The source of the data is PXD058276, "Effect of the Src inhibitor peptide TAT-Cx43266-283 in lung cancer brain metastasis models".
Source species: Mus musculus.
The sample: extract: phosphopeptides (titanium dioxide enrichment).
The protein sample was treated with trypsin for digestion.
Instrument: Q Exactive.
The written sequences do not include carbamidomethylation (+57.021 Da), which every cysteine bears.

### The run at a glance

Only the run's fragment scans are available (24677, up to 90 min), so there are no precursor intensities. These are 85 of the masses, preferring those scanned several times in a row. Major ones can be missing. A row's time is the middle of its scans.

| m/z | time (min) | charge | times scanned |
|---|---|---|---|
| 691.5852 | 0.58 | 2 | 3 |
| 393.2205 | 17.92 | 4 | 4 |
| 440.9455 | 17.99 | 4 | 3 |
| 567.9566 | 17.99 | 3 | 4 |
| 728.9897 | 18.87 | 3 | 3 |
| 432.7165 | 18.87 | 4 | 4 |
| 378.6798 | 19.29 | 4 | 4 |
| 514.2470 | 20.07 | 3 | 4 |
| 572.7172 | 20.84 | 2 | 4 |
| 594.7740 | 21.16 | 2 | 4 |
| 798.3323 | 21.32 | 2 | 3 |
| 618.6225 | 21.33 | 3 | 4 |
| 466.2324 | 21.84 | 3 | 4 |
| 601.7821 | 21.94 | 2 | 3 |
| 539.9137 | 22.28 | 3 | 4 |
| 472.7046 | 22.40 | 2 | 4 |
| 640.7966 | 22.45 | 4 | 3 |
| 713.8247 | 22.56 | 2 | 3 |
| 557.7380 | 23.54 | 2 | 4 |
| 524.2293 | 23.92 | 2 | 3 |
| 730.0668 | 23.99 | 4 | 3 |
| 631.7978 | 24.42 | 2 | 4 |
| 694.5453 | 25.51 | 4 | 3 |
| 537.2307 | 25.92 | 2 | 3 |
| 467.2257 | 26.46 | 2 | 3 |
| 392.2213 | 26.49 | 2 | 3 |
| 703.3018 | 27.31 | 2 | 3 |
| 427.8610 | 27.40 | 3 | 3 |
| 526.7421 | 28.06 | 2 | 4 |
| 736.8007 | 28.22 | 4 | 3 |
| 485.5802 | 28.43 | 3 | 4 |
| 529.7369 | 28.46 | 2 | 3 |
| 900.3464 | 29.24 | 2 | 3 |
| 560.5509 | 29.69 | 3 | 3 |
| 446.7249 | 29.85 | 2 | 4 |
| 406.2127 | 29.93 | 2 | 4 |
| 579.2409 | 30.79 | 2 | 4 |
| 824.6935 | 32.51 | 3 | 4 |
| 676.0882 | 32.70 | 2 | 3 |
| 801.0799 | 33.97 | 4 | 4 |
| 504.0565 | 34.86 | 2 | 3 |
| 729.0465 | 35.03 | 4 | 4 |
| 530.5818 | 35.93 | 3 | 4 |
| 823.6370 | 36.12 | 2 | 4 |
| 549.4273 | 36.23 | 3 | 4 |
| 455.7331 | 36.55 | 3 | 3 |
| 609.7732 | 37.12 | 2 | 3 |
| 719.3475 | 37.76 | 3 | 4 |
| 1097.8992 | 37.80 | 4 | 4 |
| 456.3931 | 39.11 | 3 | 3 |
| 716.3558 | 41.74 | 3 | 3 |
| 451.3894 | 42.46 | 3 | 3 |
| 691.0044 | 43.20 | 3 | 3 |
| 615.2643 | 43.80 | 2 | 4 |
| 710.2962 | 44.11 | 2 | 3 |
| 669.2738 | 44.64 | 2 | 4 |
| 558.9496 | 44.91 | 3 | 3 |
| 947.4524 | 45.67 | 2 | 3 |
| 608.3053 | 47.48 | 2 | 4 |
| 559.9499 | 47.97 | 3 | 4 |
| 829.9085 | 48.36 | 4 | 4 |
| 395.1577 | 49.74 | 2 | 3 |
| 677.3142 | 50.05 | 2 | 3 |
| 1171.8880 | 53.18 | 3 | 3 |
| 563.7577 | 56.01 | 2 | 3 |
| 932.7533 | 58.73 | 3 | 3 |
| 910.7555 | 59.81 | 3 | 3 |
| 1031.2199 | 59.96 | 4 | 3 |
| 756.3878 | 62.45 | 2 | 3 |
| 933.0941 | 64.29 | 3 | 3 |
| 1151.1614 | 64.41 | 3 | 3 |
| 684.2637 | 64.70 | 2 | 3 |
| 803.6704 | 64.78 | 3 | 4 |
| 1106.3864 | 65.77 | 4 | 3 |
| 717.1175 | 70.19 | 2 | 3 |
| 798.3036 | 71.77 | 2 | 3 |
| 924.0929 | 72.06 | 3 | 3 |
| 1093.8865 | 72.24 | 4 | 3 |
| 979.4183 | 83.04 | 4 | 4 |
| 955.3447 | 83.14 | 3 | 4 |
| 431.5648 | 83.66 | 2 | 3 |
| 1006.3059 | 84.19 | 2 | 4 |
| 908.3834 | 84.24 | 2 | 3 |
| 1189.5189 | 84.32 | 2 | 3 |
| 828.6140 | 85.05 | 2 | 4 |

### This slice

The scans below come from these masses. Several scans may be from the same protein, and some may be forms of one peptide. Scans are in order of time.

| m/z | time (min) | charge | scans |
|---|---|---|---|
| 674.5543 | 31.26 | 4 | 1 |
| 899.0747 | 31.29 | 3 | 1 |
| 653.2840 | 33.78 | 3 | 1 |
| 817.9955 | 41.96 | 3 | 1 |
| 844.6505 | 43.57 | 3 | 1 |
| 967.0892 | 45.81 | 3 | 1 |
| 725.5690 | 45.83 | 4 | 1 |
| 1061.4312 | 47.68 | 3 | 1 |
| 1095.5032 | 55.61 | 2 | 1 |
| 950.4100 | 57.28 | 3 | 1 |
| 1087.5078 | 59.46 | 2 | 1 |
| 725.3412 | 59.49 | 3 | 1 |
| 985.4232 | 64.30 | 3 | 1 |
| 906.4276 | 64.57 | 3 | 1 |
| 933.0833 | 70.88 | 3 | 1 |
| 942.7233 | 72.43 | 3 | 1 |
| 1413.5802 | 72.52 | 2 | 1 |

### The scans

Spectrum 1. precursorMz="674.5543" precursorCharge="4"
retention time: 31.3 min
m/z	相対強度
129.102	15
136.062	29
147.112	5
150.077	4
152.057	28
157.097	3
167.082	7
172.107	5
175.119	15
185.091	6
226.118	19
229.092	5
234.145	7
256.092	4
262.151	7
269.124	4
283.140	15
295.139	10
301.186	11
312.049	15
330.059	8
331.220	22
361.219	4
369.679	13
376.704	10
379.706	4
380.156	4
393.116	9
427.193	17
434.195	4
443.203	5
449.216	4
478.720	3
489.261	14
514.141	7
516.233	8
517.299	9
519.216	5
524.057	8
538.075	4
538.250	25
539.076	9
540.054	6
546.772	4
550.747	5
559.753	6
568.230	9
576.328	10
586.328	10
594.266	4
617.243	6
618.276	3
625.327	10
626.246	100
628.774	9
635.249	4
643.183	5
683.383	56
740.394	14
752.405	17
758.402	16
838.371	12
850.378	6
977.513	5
Assignment: GAHAHSGPTS[Phospho]AGSSSVPSPGQPGSPSVSK
Est. probability: 30%
Competing matches: GAHAHSGPT[Phospho]SAGSSSVPSPGQPGSPSVSK (prob. 20%); GAHAHSGPTSAGSSSVPS[Phospho]PGQPGSPSVSK (prob. 10%); GAHAHS[Phospho]GPTSAGSSSVPSPGQPGSPSVSK (prob. 10%)
The doubt is over which residue is modified.
Peak labels for the leading candidate:
129.102 y1-18
147.112 y1
234.145 y2
379.706 y8^2
443.203 b10-98^2
478.720 b11-98^2
517.299 y5
550.747 b13-98^2
586.328 y6-18
594.266 b14-98^2
618.276 b7
740.394 y8-18
758.402 y8
850.378 b28^3

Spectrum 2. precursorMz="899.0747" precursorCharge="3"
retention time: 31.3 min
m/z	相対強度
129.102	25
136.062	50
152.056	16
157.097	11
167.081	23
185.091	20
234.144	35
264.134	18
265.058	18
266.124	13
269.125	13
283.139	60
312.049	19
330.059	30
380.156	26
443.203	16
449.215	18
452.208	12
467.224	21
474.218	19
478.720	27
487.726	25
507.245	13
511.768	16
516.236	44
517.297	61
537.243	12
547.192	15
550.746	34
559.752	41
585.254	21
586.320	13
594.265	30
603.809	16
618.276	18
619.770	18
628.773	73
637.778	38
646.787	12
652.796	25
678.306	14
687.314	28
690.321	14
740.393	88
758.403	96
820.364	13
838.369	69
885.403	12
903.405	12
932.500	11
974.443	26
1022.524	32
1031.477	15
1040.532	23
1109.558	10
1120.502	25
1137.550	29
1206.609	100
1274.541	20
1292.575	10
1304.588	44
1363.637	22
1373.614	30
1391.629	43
Assignment: GAHAHSGPTSAGSSSVPSPGQPGS[Phospho]PSVSK
Est. probability: 99%
Competing matches: nothing close
Peak labels:
129.102 y1-18
157.097 PS-28 internal
167.081 PS-18 internal
185.091 PS internal
234.144 y2
265.058 S[Phospho]P internal
266.124 b3
283.139 PGQ internal
443.203 b10-18^2
452.208 b10^2
467.224 PSPGQ internal
474.218 b5
478.720 b11-18^2
487.726 b11^2
511.768 y11-98^2
516.236 b12^2
517.297 y5
550.746 b13-18^2
559.752 b13^2
586.320 y6-98
594.265 b14-18^2
603.809 y13-98^2
618.276 b7
637.778 b15-18^2
646.787 b15^2
652.796 y13^2
687.314 b16-18^2
740.393 y8-98
820.364 y8-18
838.369 y8
885.403 b10-18
903.405 b10
974.443 b11
1022.524 y11-98
1109.558 y12-98
1120.502 y11
1206.609 y13-98
1274.541 b15-18
1304.588 y13
1363.637 a16
1373.614 b16-18
1391.629 b16

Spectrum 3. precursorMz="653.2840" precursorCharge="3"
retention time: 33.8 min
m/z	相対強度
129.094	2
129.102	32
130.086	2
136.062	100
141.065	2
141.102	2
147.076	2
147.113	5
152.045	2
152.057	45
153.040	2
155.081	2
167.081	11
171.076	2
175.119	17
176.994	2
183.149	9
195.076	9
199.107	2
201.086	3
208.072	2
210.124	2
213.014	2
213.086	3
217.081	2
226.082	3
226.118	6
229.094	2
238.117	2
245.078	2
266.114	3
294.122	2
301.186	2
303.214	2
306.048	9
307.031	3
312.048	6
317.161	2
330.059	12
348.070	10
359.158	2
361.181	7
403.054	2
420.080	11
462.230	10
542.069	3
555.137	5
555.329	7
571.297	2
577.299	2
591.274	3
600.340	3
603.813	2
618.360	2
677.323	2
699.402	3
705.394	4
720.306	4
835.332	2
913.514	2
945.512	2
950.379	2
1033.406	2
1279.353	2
Assignment: KIVDSGVQT[Phospho]DDEETADR
Est. probability: 90%
Competing matches: nothing close
Peak labels:
175.119 y1
361.181 y3
462.230 y4
591.274 y5
600.340 b6
699.402 b7
720.306 y6
835.332 y7
950.379 y8
1033.406 y9-98

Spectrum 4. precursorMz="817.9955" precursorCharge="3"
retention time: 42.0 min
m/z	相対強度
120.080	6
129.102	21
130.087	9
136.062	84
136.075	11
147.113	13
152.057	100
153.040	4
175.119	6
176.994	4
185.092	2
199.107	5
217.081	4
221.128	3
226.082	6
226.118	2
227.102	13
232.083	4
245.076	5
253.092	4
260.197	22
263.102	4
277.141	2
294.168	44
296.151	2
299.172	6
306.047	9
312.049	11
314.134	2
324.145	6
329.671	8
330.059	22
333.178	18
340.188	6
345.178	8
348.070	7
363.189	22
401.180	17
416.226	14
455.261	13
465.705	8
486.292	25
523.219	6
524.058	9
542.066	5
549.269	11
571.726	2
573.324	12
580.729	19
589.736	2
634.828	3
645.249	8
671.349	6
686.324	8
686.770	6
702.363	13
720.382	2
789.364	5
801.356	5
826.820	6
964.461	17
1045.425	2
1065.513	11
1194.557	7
Assignment: RHS[Phospho]WHDEDDETFDESPELK
Est. probability: 99%
Competing matches: nothing close
Peak labels:
120.080 F immonium
129.102 y1-18
130.087 y1-17
147.113 y1
260.197 y2
277.141 b2-17
294.168 b2
314.134 ESP internal
340.188 PEL internal
363.189 b3-98
401.180 b6-98^2
465.705 b7-98^2
486.292 y4
523.219 b8-98^2
549.269 b4-98
573.324 y5
580.729 b9-98^2
645.249 b10-98^2
686.324 b5-98
702.363 y6
801.356 b6-98
826.820 b13-98^2
964.461 y8
1045.425 b8-98
1065.513 y9
1194.557 y10

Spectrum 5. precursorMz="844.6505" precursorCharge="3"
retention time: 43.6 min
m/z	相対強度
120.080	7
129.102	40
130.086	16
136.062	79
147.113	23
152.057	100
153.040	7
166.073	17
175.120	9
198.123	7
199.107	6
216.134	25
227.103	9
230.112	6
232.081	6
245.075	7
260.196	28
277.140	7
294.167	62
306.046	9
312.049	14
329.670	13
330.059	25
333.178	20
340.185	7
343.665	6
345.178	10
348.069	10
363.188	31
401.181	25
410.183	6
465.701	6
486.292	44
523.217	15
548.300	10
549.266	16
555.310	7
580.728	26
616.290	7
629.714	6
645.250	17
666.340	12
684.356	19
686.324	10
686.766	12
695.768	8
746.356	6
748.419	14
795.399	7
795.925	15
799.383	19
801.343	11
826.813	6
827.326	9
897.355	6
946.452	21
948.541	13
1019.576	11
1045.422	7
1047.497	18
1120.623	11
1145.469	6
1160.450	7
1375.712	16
Against scan 4, this peptide measures about 79.97 Da heavier. Recurring here: scan 4's b2, y1, y2 and y4. Moved by the same mass: scan 4's y9 to 1145.469.
Assignment: RHS[Phospho]WHDEDDETFDES[Phospho]PELK
Est. probability: 99%
Competing matches: nothing close
Peak labels:
120.080 F immonium
129.102 y1-18
130.086 y1-17
147.113 y1
199.107 PE-28 internal
227.103 PE internal
245.075 DE internal
260.196 y2
277.140 b2-17
294.167 b2
340.185 PEL internal
343.665 b5-98^2
363.188 b3-98
401.181 b6-98^2
465.701 b7-98^2
486.292 y4
523.217 b8-98^2
549.266 b4-98
555.310 y5-98
580.728 b9-98^2
629.714 b9^2
645.250 b10-98^2
684.356 y6-98
686.324 b5-98
686.766 y11-17^2
695.768 b11-98^2
799.383 y7-98
801.343 b6-98
826.813 b13-98^2
897.355 y7
946.452 y8-98
1045.422 b8-98
1047.497 y9-98
1145.469 y9
1160.450 b9-98

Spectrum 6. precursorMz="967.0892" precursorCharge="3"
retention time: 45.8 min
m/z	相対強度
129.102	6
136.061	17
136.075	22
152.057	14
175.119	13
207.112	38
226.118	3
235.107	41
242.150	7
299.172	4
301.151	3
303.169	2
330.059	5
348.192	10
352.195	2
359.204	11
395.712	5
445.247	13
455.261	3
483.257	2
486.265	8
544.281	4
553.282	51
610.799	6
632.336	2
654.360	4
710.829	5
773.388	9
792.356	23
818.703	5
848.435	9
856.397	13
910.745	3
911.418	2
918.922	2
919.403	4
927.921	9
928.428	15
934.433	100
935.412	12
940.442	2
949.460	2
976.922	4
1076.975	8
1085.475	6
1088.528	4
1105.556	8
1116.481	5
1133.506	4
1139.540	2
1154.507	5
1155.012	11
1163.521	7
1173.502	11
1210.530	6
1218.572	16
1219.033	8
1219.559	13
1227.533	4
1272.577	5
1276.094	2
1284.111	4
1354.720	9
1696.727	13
Assignment: AYLQGVAEDRDYMS[Phospho]DSEVSSTRPSR
Est. probability: 99%
Competing matches: nothing close
Peak labels:
136.075 Y immonium
175.119 y1
207.112 a2
235.107 b2
242.150 LQ internal
299.172 LQG internal
348.192 b3
352.195 y6^2
359.204 y3
395.712 y7^2
445.247 y8^2
544.281 y10-18^2
553.282 y10^2
610.799 y11^2
632.336 b6
710.829 y13-98^2
773.388 y7-17
792.356 y14-98^2
927.921 y16-98^2
928.428 y16-98^2+i
934.433 precursor-98^3
1085.475 y19-98^2
1088.528 y10-17
1105.556 y10
1163.521 y21-98^2
1218.572 b11
1696.727 b15-98

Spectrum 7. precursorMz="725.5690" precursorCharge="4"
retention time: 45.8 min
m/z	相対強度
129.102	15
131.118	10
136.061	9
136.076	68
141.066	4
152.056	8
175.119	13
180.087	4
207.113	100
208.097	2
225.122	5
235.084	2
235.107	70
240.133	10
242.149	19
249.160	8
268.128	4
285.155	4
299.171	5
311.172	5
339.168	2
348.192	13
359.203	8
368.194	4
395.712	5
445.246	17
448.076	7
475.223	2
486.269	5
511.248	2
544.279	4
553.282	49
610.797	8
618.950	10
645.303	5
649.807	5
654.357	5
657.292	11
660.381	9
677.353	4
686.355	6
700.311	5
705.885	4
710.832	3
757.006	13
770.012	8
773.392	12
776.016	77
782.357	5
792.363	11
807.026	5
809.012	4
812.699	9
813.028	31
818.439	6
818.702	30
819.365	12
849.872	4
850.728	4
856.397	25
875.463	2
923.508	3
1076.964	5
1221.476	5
Same neutral mass as scan 6, in a different charge state and at about the same time. Shared peaks include that scan's b2, b3, y1, y3, y7^2, y8^2, y10^2 and y11^2.
Assignment: AYLQGVAEDRDYMS[Phospho]DSEVSSTRPSR
Est. probability: 98%
Competing matches: nothing close
Peak labels:
136.076 Y immonium
175.119 y1
207.113 a2
235.107 b2
242.149 LQ internal
285.155 QGV internal
299.171 LQG internal
348.192 b3
359.203 y3
395.712 y7^2
445.246 y8^2
544.279 y10-18^2
553.282 y10^2
610.797 y11^2
645.303 y12-98^2
686.355 b7-17
710.832 y13-98^2
773.392 y7-17
792.363 y14-98^2
849.872 y15-98^2

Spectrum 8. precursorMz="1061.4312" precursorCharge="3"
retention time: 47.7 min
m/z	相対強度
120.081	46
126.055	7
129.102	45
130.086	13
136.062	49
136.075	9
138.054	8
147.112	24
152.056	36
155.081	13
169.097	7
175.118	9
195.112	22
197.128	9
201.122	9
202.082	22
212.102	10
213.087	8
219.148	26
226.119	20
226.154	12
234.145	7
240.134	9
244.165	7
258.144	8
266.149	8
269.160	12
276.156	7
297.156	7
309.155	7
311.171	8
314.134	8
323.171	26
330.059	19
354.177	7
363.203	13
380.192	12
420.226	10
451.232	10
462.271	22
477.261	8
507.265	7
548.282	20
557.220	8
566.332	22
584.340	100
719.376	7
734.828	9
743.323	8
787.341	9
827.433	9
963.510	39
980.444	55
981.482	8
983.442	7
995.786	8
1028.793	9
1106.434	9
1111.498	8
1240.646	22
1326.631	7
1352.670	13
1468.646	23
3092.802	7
Assignment: GGSLGCQTETDPDTQS[Phospho]PPYMGATS[Phospho]PPKDK
Est. probability: 75%
Competing matches: GGSLGCQTETDPDTQS[Phospho]PPYMGAT[Phospho]SPPKDK (prob. 5%); GGSLGCQTETDPDT[Phospho]QSPPYMGATS[Phospho]PPKDK (prob. 5%)
The doubt is over which residue is modified.
Peak labels for the leading candidate:
129.102 y1-18
130.086 y1-17
136.075 Y immonium
147.112 y1
202.082 b3
240.134 GSL-18 internal
258.144 GSL internal
297.156 b4-18
314.134 TDP internal
354.177 b5-18
507.265 y10-98^2
566.332 y5-18
584.340 y5
734.828 y13^2
743.323 b8-18
980.444 y9
1106.434 b11
1111.498 y10
1468.646 y13

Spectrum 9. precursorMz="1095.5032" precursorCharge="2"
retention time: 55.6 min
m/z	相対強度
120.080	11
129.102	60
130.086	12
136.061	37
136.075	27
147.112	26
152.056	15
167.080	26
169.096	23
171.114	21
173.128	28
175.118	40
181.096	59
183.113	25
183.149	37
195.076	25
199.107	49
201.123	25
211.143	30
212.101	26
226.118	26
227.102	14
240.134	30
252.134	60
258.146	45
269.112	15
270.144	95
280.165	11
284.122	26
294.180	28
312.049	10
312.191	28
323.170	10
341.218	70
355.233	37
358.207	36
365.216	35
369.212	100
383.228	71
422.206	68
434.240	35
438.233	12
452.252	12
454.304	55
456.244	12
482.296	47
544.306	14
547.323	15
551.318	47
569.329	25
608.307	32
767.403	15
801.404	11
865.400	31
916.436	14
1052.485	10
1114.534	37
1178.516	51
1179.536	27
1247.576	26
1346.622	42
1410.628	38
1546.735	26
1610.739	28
Assignment: LPTAVSLYS[Phospho]PTDEQSVM[Oxidation]QK
Est. probability: 99%
Competing matches: nothing close
Peak labels:
129.102 y1-18
130.086 y1-17
136.075 Y immonium
147.112 y1
183.149 a2
211.143 b2
252.134 PTA-18 internal
258.146 y2-17
270.144 PTA internal
294.180 b3-18
312.191 b3
355.233 a4
358.207 y3-64
365.216 b4-18
369.212 PTAV internal
383.228 b4
422.206 y3
454.304 a5
456.244 PTAVS internal
482.296 b5
544.306 y5-64
551.318 b6-18
569.329 b6
608.307 y5
801.404 y7-64
865.400 y7
916.436 y8-64
1114.534 y10-64
1410.628 y12-98
1610.739 y14-98

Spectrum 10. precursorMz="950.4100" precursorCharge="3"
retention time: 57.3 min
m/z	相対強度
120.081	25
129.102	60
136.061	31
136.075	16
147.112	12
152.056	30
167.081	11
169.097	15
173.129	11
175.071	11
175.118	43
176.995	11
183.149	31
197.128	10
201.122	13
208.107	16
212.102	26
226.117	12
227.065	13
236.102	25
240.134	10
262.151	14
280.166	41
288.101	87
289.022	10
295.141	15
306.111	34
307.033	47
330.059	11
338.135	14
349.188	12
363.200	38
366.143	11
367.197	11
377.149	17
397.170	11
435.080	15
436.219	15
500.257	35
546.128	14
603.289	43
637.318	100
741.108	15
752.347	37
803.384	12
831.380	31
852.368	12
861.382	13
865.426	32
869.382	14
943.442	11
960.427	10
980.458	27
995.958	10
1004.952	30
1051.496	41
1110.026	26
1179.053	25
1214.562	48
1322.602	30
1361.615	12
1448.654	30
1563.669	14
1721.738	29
Assignment: SSMASS[Phospho]PISSISADSFYADIDHHTSR
Est. probability: 85%
Competing matches: SSMAS[Phospho]SPISSISADSFYADIDHHTSR (prob. 10%)
The doubt is over which residue is modified.
Peak labels for the leading candidate:
120.081 F immonium
136.075 Y immonium
173.129 IS-28 internal
175.071 b2
175.118 y1
201.122 IS internal
262.151 y2
288.101 b3-18
306.111 b3
363.200 y3
377.149 b4
500.257 y4
637.318 y5
752.347 y6
852.368 y15-18^2
861.382 y15^2
865.426 y7
980.458 y8
995.958 y18-18^2
1004.952 y18^2
1051.496 y9
1110.026 y20^2
1214.562 y10
1361.615 y11
1448.654 y12
1563.669 y13
1721.738 y15

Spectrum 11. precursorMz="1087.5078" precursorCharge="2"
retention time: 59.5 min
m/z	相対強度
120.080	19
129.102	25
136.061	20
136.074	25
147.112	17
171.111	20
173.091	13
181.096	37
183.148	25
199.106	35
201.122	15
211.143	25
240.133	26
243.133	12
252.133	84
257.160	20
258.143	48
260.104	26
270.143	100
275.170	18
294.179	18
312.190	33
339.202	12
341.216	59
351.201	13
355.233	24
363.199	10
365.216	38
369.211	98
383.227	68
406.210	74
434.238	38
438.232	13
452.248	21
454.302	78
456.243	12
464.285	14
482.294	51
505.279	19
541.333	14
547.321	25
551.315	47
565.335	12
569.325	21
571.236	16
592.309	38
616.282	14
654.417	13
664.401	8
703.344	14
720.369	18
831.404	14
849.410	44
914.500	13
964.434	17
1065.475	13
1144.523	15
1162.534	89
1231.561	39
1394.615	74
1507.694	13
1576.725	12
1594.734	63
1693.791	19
Relative to scan 9, this peptide measures about 15.99 Da lighter. The peaks in common include that scan's b2, b3, b4, b5, b6 and y1. Shifted by that mass: scan 9's y3 to 406.210, y5 to 592.309, y7 to 849.410.
Assignment: LPTAVSLYS[Phospho]PTDEQSVMQK
Est. probability: 99%
Competing matches: nothing close
Peak labels:
129.102 y1-18
136.074 Y immonium
147.112 y1
171.111 AV internal
173.091 TA internal
181.096 PT-18 internal
183.148 a2
199.106 PT internal
201.122 SL internal
211.143 b2
252.133 PTA-18 internal
257.160 y2-18
258.143 y2-17
260.104 MQ internal
270.143 PTA internal
275.170 y2
294.179 b3-18
312.190 b3
355.233 a4
365.216 b4-18
369.211 PTAV internal
383.227 b4
406.210 y3
454.302 a5
456.243 PTAVS internal
464.285 b5-18
482.294 b5
505.279 y4
541.333 a6
551.315 b6-18
569.325 b6
571.236 PTDEQ internal
592.309 y5
616.282 y11-98^2
664.401 b7-18
703.344 y6-17
720.369 y6
831.404 y7-18
849.410 y7
914.500 b9-98
964.434 y8
1065.475 y9
1144.523 y10-18
1162.534 y10
1231.561 y11-98
1394.615 y12-98
1507.694 y13-98
1594.734 y14-98
1693.791 y15-98

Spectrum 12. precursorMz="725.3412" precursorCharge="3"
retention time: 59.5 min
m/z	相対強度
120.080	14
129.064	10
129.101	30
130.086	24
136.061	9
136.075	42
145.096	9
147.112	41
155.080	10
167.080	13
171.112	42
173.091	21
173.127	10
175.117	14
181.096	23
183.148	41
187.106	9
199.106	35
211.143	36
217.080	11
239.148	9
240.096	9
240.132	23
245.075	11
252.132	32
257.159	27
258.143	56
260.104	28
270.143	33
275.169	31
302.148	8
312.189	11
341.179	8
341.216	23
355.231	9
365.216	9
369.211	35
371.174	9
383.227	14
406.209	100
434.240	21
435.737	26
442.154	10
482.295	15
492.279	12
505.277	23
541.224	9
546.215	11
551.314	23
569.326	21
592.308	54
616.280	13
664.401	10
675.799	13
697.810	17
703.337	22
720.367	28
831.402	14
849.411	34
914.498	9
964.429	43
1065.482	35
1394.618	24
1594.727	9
Same neutral mass as scan 11, in a different charge state and at about the same time. Shared peaks include that scan's y2, y3, y4, y5, y6, y7, y8 and y9.
Assignment: LPTAVSLYS[Phospho]PTDEQSVMQK
Est. probability: 99%
Competing matches: nothing close
Peak labels:
129.101 y1-18
130.086 y1-17
136.075 Y immonium
145.096 TA-28 internal
147.112 y1
155.080 TA-18 internal
171.112 AV internal
173.091 TA internal
181.096 PT-18 internal
183.148 a2
187.106 VS internal
199.106 PT internal
211.143 b2
217.080 TD internal
245.075 DE internal
252.132 PTA-18 internal
257.159 y2-18
258.143 y2-17
260.104 MQ internal
270.143 PTA internal
275.169 y2
312.189 b3
355.231 a4
365.216 b4-18
369.211 PTAV internal
383.227 b4
406.209 y3
482.295 b5
505.277 y4
551.314 b6-18
569.326 b6
592.308 y5
616.280 y11-98^2
664.401 b7-18
697.810 y12-98^2
703.337 y6-17
720.367 y6
831.402 y7-18
849.411 y7
914.498 b9-98
964.429 y8
1065.482 y9
1394.618 y12-98
1594.727 y14-98

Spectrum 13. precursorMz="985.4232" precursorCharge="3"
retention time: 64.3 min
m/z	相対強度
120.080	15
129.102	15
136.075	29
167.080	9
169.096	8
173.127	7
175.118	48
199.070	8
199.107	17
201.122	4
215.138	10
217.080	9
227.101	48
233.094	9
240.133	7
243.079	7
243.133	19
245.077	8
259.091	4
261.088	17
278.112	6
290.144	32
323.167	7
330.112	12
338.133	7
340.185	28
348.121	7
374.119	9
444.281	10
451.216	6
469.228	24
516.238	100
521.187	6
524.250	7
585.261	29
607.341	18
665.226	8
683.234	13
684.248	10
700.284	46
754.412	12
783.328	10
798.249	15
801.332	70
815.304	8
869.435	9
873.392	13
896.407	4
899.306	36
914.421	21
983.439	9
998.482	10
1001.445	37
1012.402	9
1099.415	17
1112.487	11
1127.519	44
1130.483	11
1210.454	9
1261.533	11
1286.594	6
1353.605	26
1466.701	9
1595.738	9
Assignment: KTTLYFDEEPELEMESLTDS[Phospho]PEDR
Est. probability: 99%
Competing matches: nothing close
Peak labels:
120.080 F immonium
136.075 Y immonium
173.127 SL-28 internal
175.118 y1
199.070 ES-18 internal
199.107 EP-28 internal
201.122 SL internal
215.138 TL internal
217.080 ES internal
227.101 EP internal
233.094 EM-28 internal
243.079 EM-18 internal
243.133 EL internal
245.077 DE internal
259.091 EE internal
261.088 EM internal
290.144 y2
330.112 MES-18 internal
340.185 PEL internal
348.121 MES internal
374.119 DEE internal
444.281 b4
469.228 EPEL internal
516.238 y4
521.187 FDEE internal
585.261 y5-98
607.341 b5
665.226 y5-18
683.234 y5
700.284 y6-98
754.412 b6
798.249 y6
801.332 y13^2
869.435 b7
899.306 y7
914.421 y8-98
998.482 b8
1001.445 y9-98
1012.402 y8
1099.415 y9
1127.519 b9
1130.483 y10-98
1210.454 y10-18
1261.533 y11-98
1353.605 b11
1466.701 b12
1595.738 b13

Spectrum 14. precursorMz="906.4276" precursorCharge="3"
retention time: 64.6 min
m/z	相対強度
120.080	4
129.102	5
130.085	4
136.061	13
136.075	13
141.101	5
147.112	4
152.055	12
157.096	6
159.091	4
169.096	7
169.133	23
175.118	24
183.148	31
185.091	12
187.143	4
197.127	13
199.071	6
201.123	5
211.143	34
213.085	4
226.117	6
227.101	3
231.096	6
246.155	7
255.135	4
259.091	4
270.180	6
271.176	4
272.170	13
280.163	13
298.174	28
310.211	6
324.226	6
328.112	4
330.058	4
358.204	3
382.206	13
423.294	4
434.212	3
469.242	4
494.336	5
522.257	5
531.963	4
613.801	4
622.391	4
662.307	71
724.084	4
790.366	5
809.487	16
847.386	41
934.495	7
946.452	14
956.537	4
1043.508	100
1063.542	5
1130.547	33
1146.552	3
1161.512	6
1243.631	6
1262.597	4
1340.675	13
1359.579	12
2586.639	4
Assignment: IPIVAQNS[Phospho]EEESPLSPVGQPMGMAR
Est. probability: 95%
Competing matches: nothing close
Peak labels:
129.102 VG-28 internal
157.096 VG internal
169.133 PV-28 internal
175.118 y1
183.148 a2
185.091 SP internal
197.127 PV internal
201.123 LS internal
211.143 b2
226.117 QP internal
231.096 EE-28 internal
246.155 y2
259.091 EE internal
280.163 SPL-18 internal
298.174 SPL internal
310.211 PIV internal
324.226 b3
382.206 PVGQ internal
423.294 b4
434.212 y4
494.336 b5
522.257 y10^2
613.801 y12-17^2
622.391 b6
662.307 y6
790.366 y7
847.386 y8
934.495 b9-98
946.452 y9
1043.508 y10
1063.542 b10-98
1130.547 y11
1161.512 b10
1243.631 y12
1340.675 y13
1359.579 b12-18

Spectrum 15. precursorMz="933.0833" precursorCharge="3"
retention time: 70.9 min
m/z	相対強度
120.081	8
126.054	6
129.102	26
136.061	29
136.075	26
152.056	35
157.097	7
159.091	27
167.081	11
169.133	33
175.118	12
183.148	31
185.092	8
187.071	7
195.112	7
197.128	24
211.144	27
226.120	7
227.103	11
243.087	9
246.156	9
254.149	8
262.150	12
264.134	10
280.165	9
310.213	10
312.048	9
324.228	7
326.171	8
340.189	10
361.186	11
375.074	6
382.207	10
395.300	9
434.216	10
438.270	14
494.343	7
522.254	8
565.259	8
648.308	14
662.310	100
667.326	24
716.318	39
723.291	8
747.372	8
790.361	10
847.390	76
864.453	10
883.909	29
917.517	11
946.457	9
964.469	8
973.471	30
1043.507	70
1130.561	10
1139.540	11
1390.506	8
Assignment: IPIVAQNSEEES[Phospho]PLS[Phospho]PVGQPMGMAR
Est. probability: 45%
Competing matches: IPIVAQNS[Phospho]EEES[Phospho]PLSPVGQPMGMAR (prob. 45%); IPIVAQNS[Phospho]EEESPLS[Phospho]PVGQPMGMAR (prob. 10%)
The doubt is over which residue is modified.
Peak labels for the leading candidate:
175.118 y1
183.148 a2
211.144 b2
246.156 y2
254.149 PVG internal
310.213 PIV internal
324.228 b3
382.207 PVGQ internal
434.216 y4
522.254 y10^2
565.259 y5
662.310 y6
790.361 y7
847.390 y8
946.457 y9
1043.507 y10

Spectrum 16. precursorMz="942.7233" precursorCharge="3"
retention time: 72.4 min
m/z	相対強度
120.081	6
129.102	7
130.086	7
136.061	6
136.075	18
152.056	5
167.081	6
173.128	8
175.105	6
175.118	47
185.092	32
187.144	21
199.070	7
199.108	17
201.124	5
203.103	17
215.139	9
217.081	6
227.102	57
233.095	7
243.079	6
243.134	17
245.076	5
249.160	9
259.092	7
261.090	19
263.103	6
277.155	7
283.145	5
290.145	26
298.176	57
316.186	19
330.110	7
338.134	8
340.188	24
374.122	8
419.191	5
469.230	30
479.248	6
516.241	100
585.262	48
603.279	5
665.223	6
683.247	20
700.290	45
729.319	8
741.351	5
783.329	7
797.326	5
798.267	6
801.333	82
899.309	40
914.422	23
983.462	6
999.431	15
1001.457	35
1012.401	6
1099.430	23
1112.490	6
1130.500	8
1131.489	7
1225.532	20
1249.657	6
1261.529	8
Compared with scan 13, this peptide measures about 128.10 Da lighter. Shared peaks include scan 13's y2, y4, y5, y6, y7, y8, y9 and y13^2. Shifted by that mass: scan 13's b4 to 316.186 (b3 here), b5 to 479.248 (b4 here), b7 to 741.351 (b6 here), b9 to 999.431 (b8 here), b11 to 1225.532 (b10 here).
Assignment: TTLYFDEEPELEMESLTDS[Phospho]PEDR
Est. probability: 99%
Competing matches: nothing close
Peak labels:
120.081 F immonium
136.075 Y immonium
173.128 SL-28 internal
175.105 a2
175.118 y1
185.092 b2-18
187.144 TL-28 internal
199.070 ES-18 internal
199.108 EP-28 internal
201.124 SL internal
203.103 b2
215.139 TL internal
217.081 ES internal
227.102 EP internal
233.095 EM-28 internal
243.079 EM-18 internal
243.134 EL internal
245.076 DE internal
249.160 LY-28 internal
259.092 EE internal
261.090 EM internal
263.103 FD internal
277.155 LY internal
290.145 y2
298.176 b3-18
316.186 b3
340.188 PEL internal
374.122 DEE internal
419.191 y3
469.230 EPEL internal
479.248 b4
516.241 y4
585.262 y5-98
665.223 y5-18
683.247 y5
700.290 y6-98
741.351 b6
798.267 y6
801.333 y13^2
899.309 y7
914.422 y8-98
999.431 b8
1001.457 y9-98
1012.401 y8
1099.430 y9
1130.500 y10-98
1225.532 b10
1261.529 y11-98

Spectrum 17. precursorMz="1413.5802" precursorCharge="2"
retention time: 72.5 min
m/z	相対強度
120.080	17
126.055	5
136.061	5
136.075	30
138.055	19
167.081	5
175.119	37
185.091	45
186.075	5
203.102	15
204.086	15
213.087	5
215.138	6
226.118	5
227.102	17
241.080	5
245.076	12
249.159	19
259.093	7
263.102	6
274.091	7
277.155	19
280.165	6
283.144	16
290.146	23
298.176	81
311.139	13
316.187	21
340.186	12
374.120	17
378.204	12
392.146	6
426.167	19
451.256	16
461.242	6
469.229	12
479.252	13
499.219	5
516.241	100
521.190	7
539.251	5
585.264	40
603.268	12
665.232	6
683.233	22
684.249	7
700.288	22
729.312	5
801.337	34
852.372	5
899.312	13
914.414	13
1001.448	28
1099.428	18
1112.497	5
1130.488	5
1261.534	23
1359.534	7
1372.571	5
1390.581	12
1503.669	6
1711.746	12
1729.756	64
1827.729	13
The same neutral mass as scan 16, in a different charge state and at about the same time. The peaks in common include scan 16's b3, b4, y1, y2, y4, y5, y7 and y9.
Assignment: TTLYFDEEPELEMESLTDS[Phospho]PEDR
Est. probability: 99%
Competing matches: nothing close
Peak labels:
120.080 F immonium
136.075 Y immonium
175.119 y1
185.091 b2-18
203.102 b2
215.138 TL internal
227.102 EP internal
241.080 EE-18 internal
245.076 DE internal
249.159 LY-28 internal
259.093 EE internal
263.102 FD internal
277.155 LY internal
283.144 YF-28 internal
290.146 y2
298.176 b3-18
311.139 YF internal
316.187 b3
340.186 PEL internal
374.120 DEE internal
378.204 TLY internal
392.146 FDE internal
426.167 YFD internal
451.256 a4
461.242 b4-18
469.229 EPEL internal
479.252 b4
499.219 y4-17
516.241 y4
521.190 FDEE internal
539.251 LYFD internal
585.264 y5-98
665.232 y5-18
683.233 y5
700.288 y6-98
729.312 PELEME internal
852.372 b7-18
899.312 y7
914.414 y8-98
1001.448 y9-98
1099.428 y9
1130.488 y10-98
1261.534 y11-98
1390.581 y12-98
1503.669 y13-98
1729.756 y15-98
1827.729 y15

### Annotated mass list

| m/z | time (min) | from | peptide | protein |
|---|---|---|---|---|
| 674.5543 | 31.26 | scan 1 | GAHAHSGPTS[Phospho]AGSSSVPSPGQPGSPSVSK (only a guess) | Pclo, if the peptide is right |
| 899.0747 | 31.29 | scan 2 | GAHAHSGPTSAGSSSVPSPGQPGS[Phospho]PSVSK | Pclo |
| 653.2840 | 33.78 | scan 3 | KIVDSGVQT[Phospho]DDEETADR | Pclo |
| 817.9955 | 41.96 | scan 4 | RHS[Phospho]WHDEDDETFDESPELK | Pclo |
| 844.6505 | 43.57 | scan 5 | RHS[Phospho]WHDEDDETFDES[Phospho]PELK | Pclo |
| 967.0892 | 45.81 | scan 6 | AYLQGVAEDRDYMS[Phospho]DSEVSSTRPSR | Pclo |
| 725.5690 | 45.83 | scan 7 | AYLQGVAEDRDYMS[Phospho]DSEVSSTRPSR | Pclo |
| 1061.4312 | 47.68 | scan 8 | GGSLGCQTETDPDTQS[Phospho]PPYMGATS[Phospho]PPKDK (site uncertain) | Pclo |
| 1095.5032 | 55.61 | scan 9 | LPTAVSLYS[Phospho]PTDEQSVM[Oxidation]QK | Pclo |
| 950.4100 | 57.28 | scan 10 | SSMASS[Phospho]PISSISADSFYADIDHHTSR (site uncertain) | Pclo |
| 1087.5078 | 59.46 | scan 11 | LPTAVSLYS[Phospho]PTDEQSVMQK | Pclo |
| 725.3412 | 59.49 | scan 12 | LPTAVSLYS[Phospho]PTDEQSVMQK | Pclo |
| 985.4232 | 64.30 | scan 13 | KTTLYFDEEPELEMESLTDS[Phospho]PEDR | Pclo |
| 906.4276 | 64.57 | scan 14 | IPIVAQNS[Phospho]EEESPLSPVGQPMGMAR | Pclo |
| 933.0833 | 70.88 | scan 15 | IPIVAQNSEEES[Phospho]PLS[Phospho]PVGQPMGMAR (site uncertain) | Pclo |
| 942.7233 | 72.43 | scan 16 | TTLYFDEEPELEMESLTDS[Phospho]PEDR | Pclo |
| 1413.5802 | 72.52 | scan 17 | TTLYFDEEPELEMESLTDS[Phospho]PEDR | Pclo |

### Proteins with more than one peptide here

- Scans 2, 3, 4, 5, 6, 7, 8, 9, 10, 11, 12, 13, 14, 15, 16 and 17: 10 peptides of Protein piccolo (Pclo, Q9QYX7). These scans cover residues 1561-1579, 1623-1646, 1821-1839, 3368-3384, 3491-3519, 3750-3774, 3947-3972, 4279-4303 and 4575-4603 of its 5068 residues. Scan 1 may belong here too.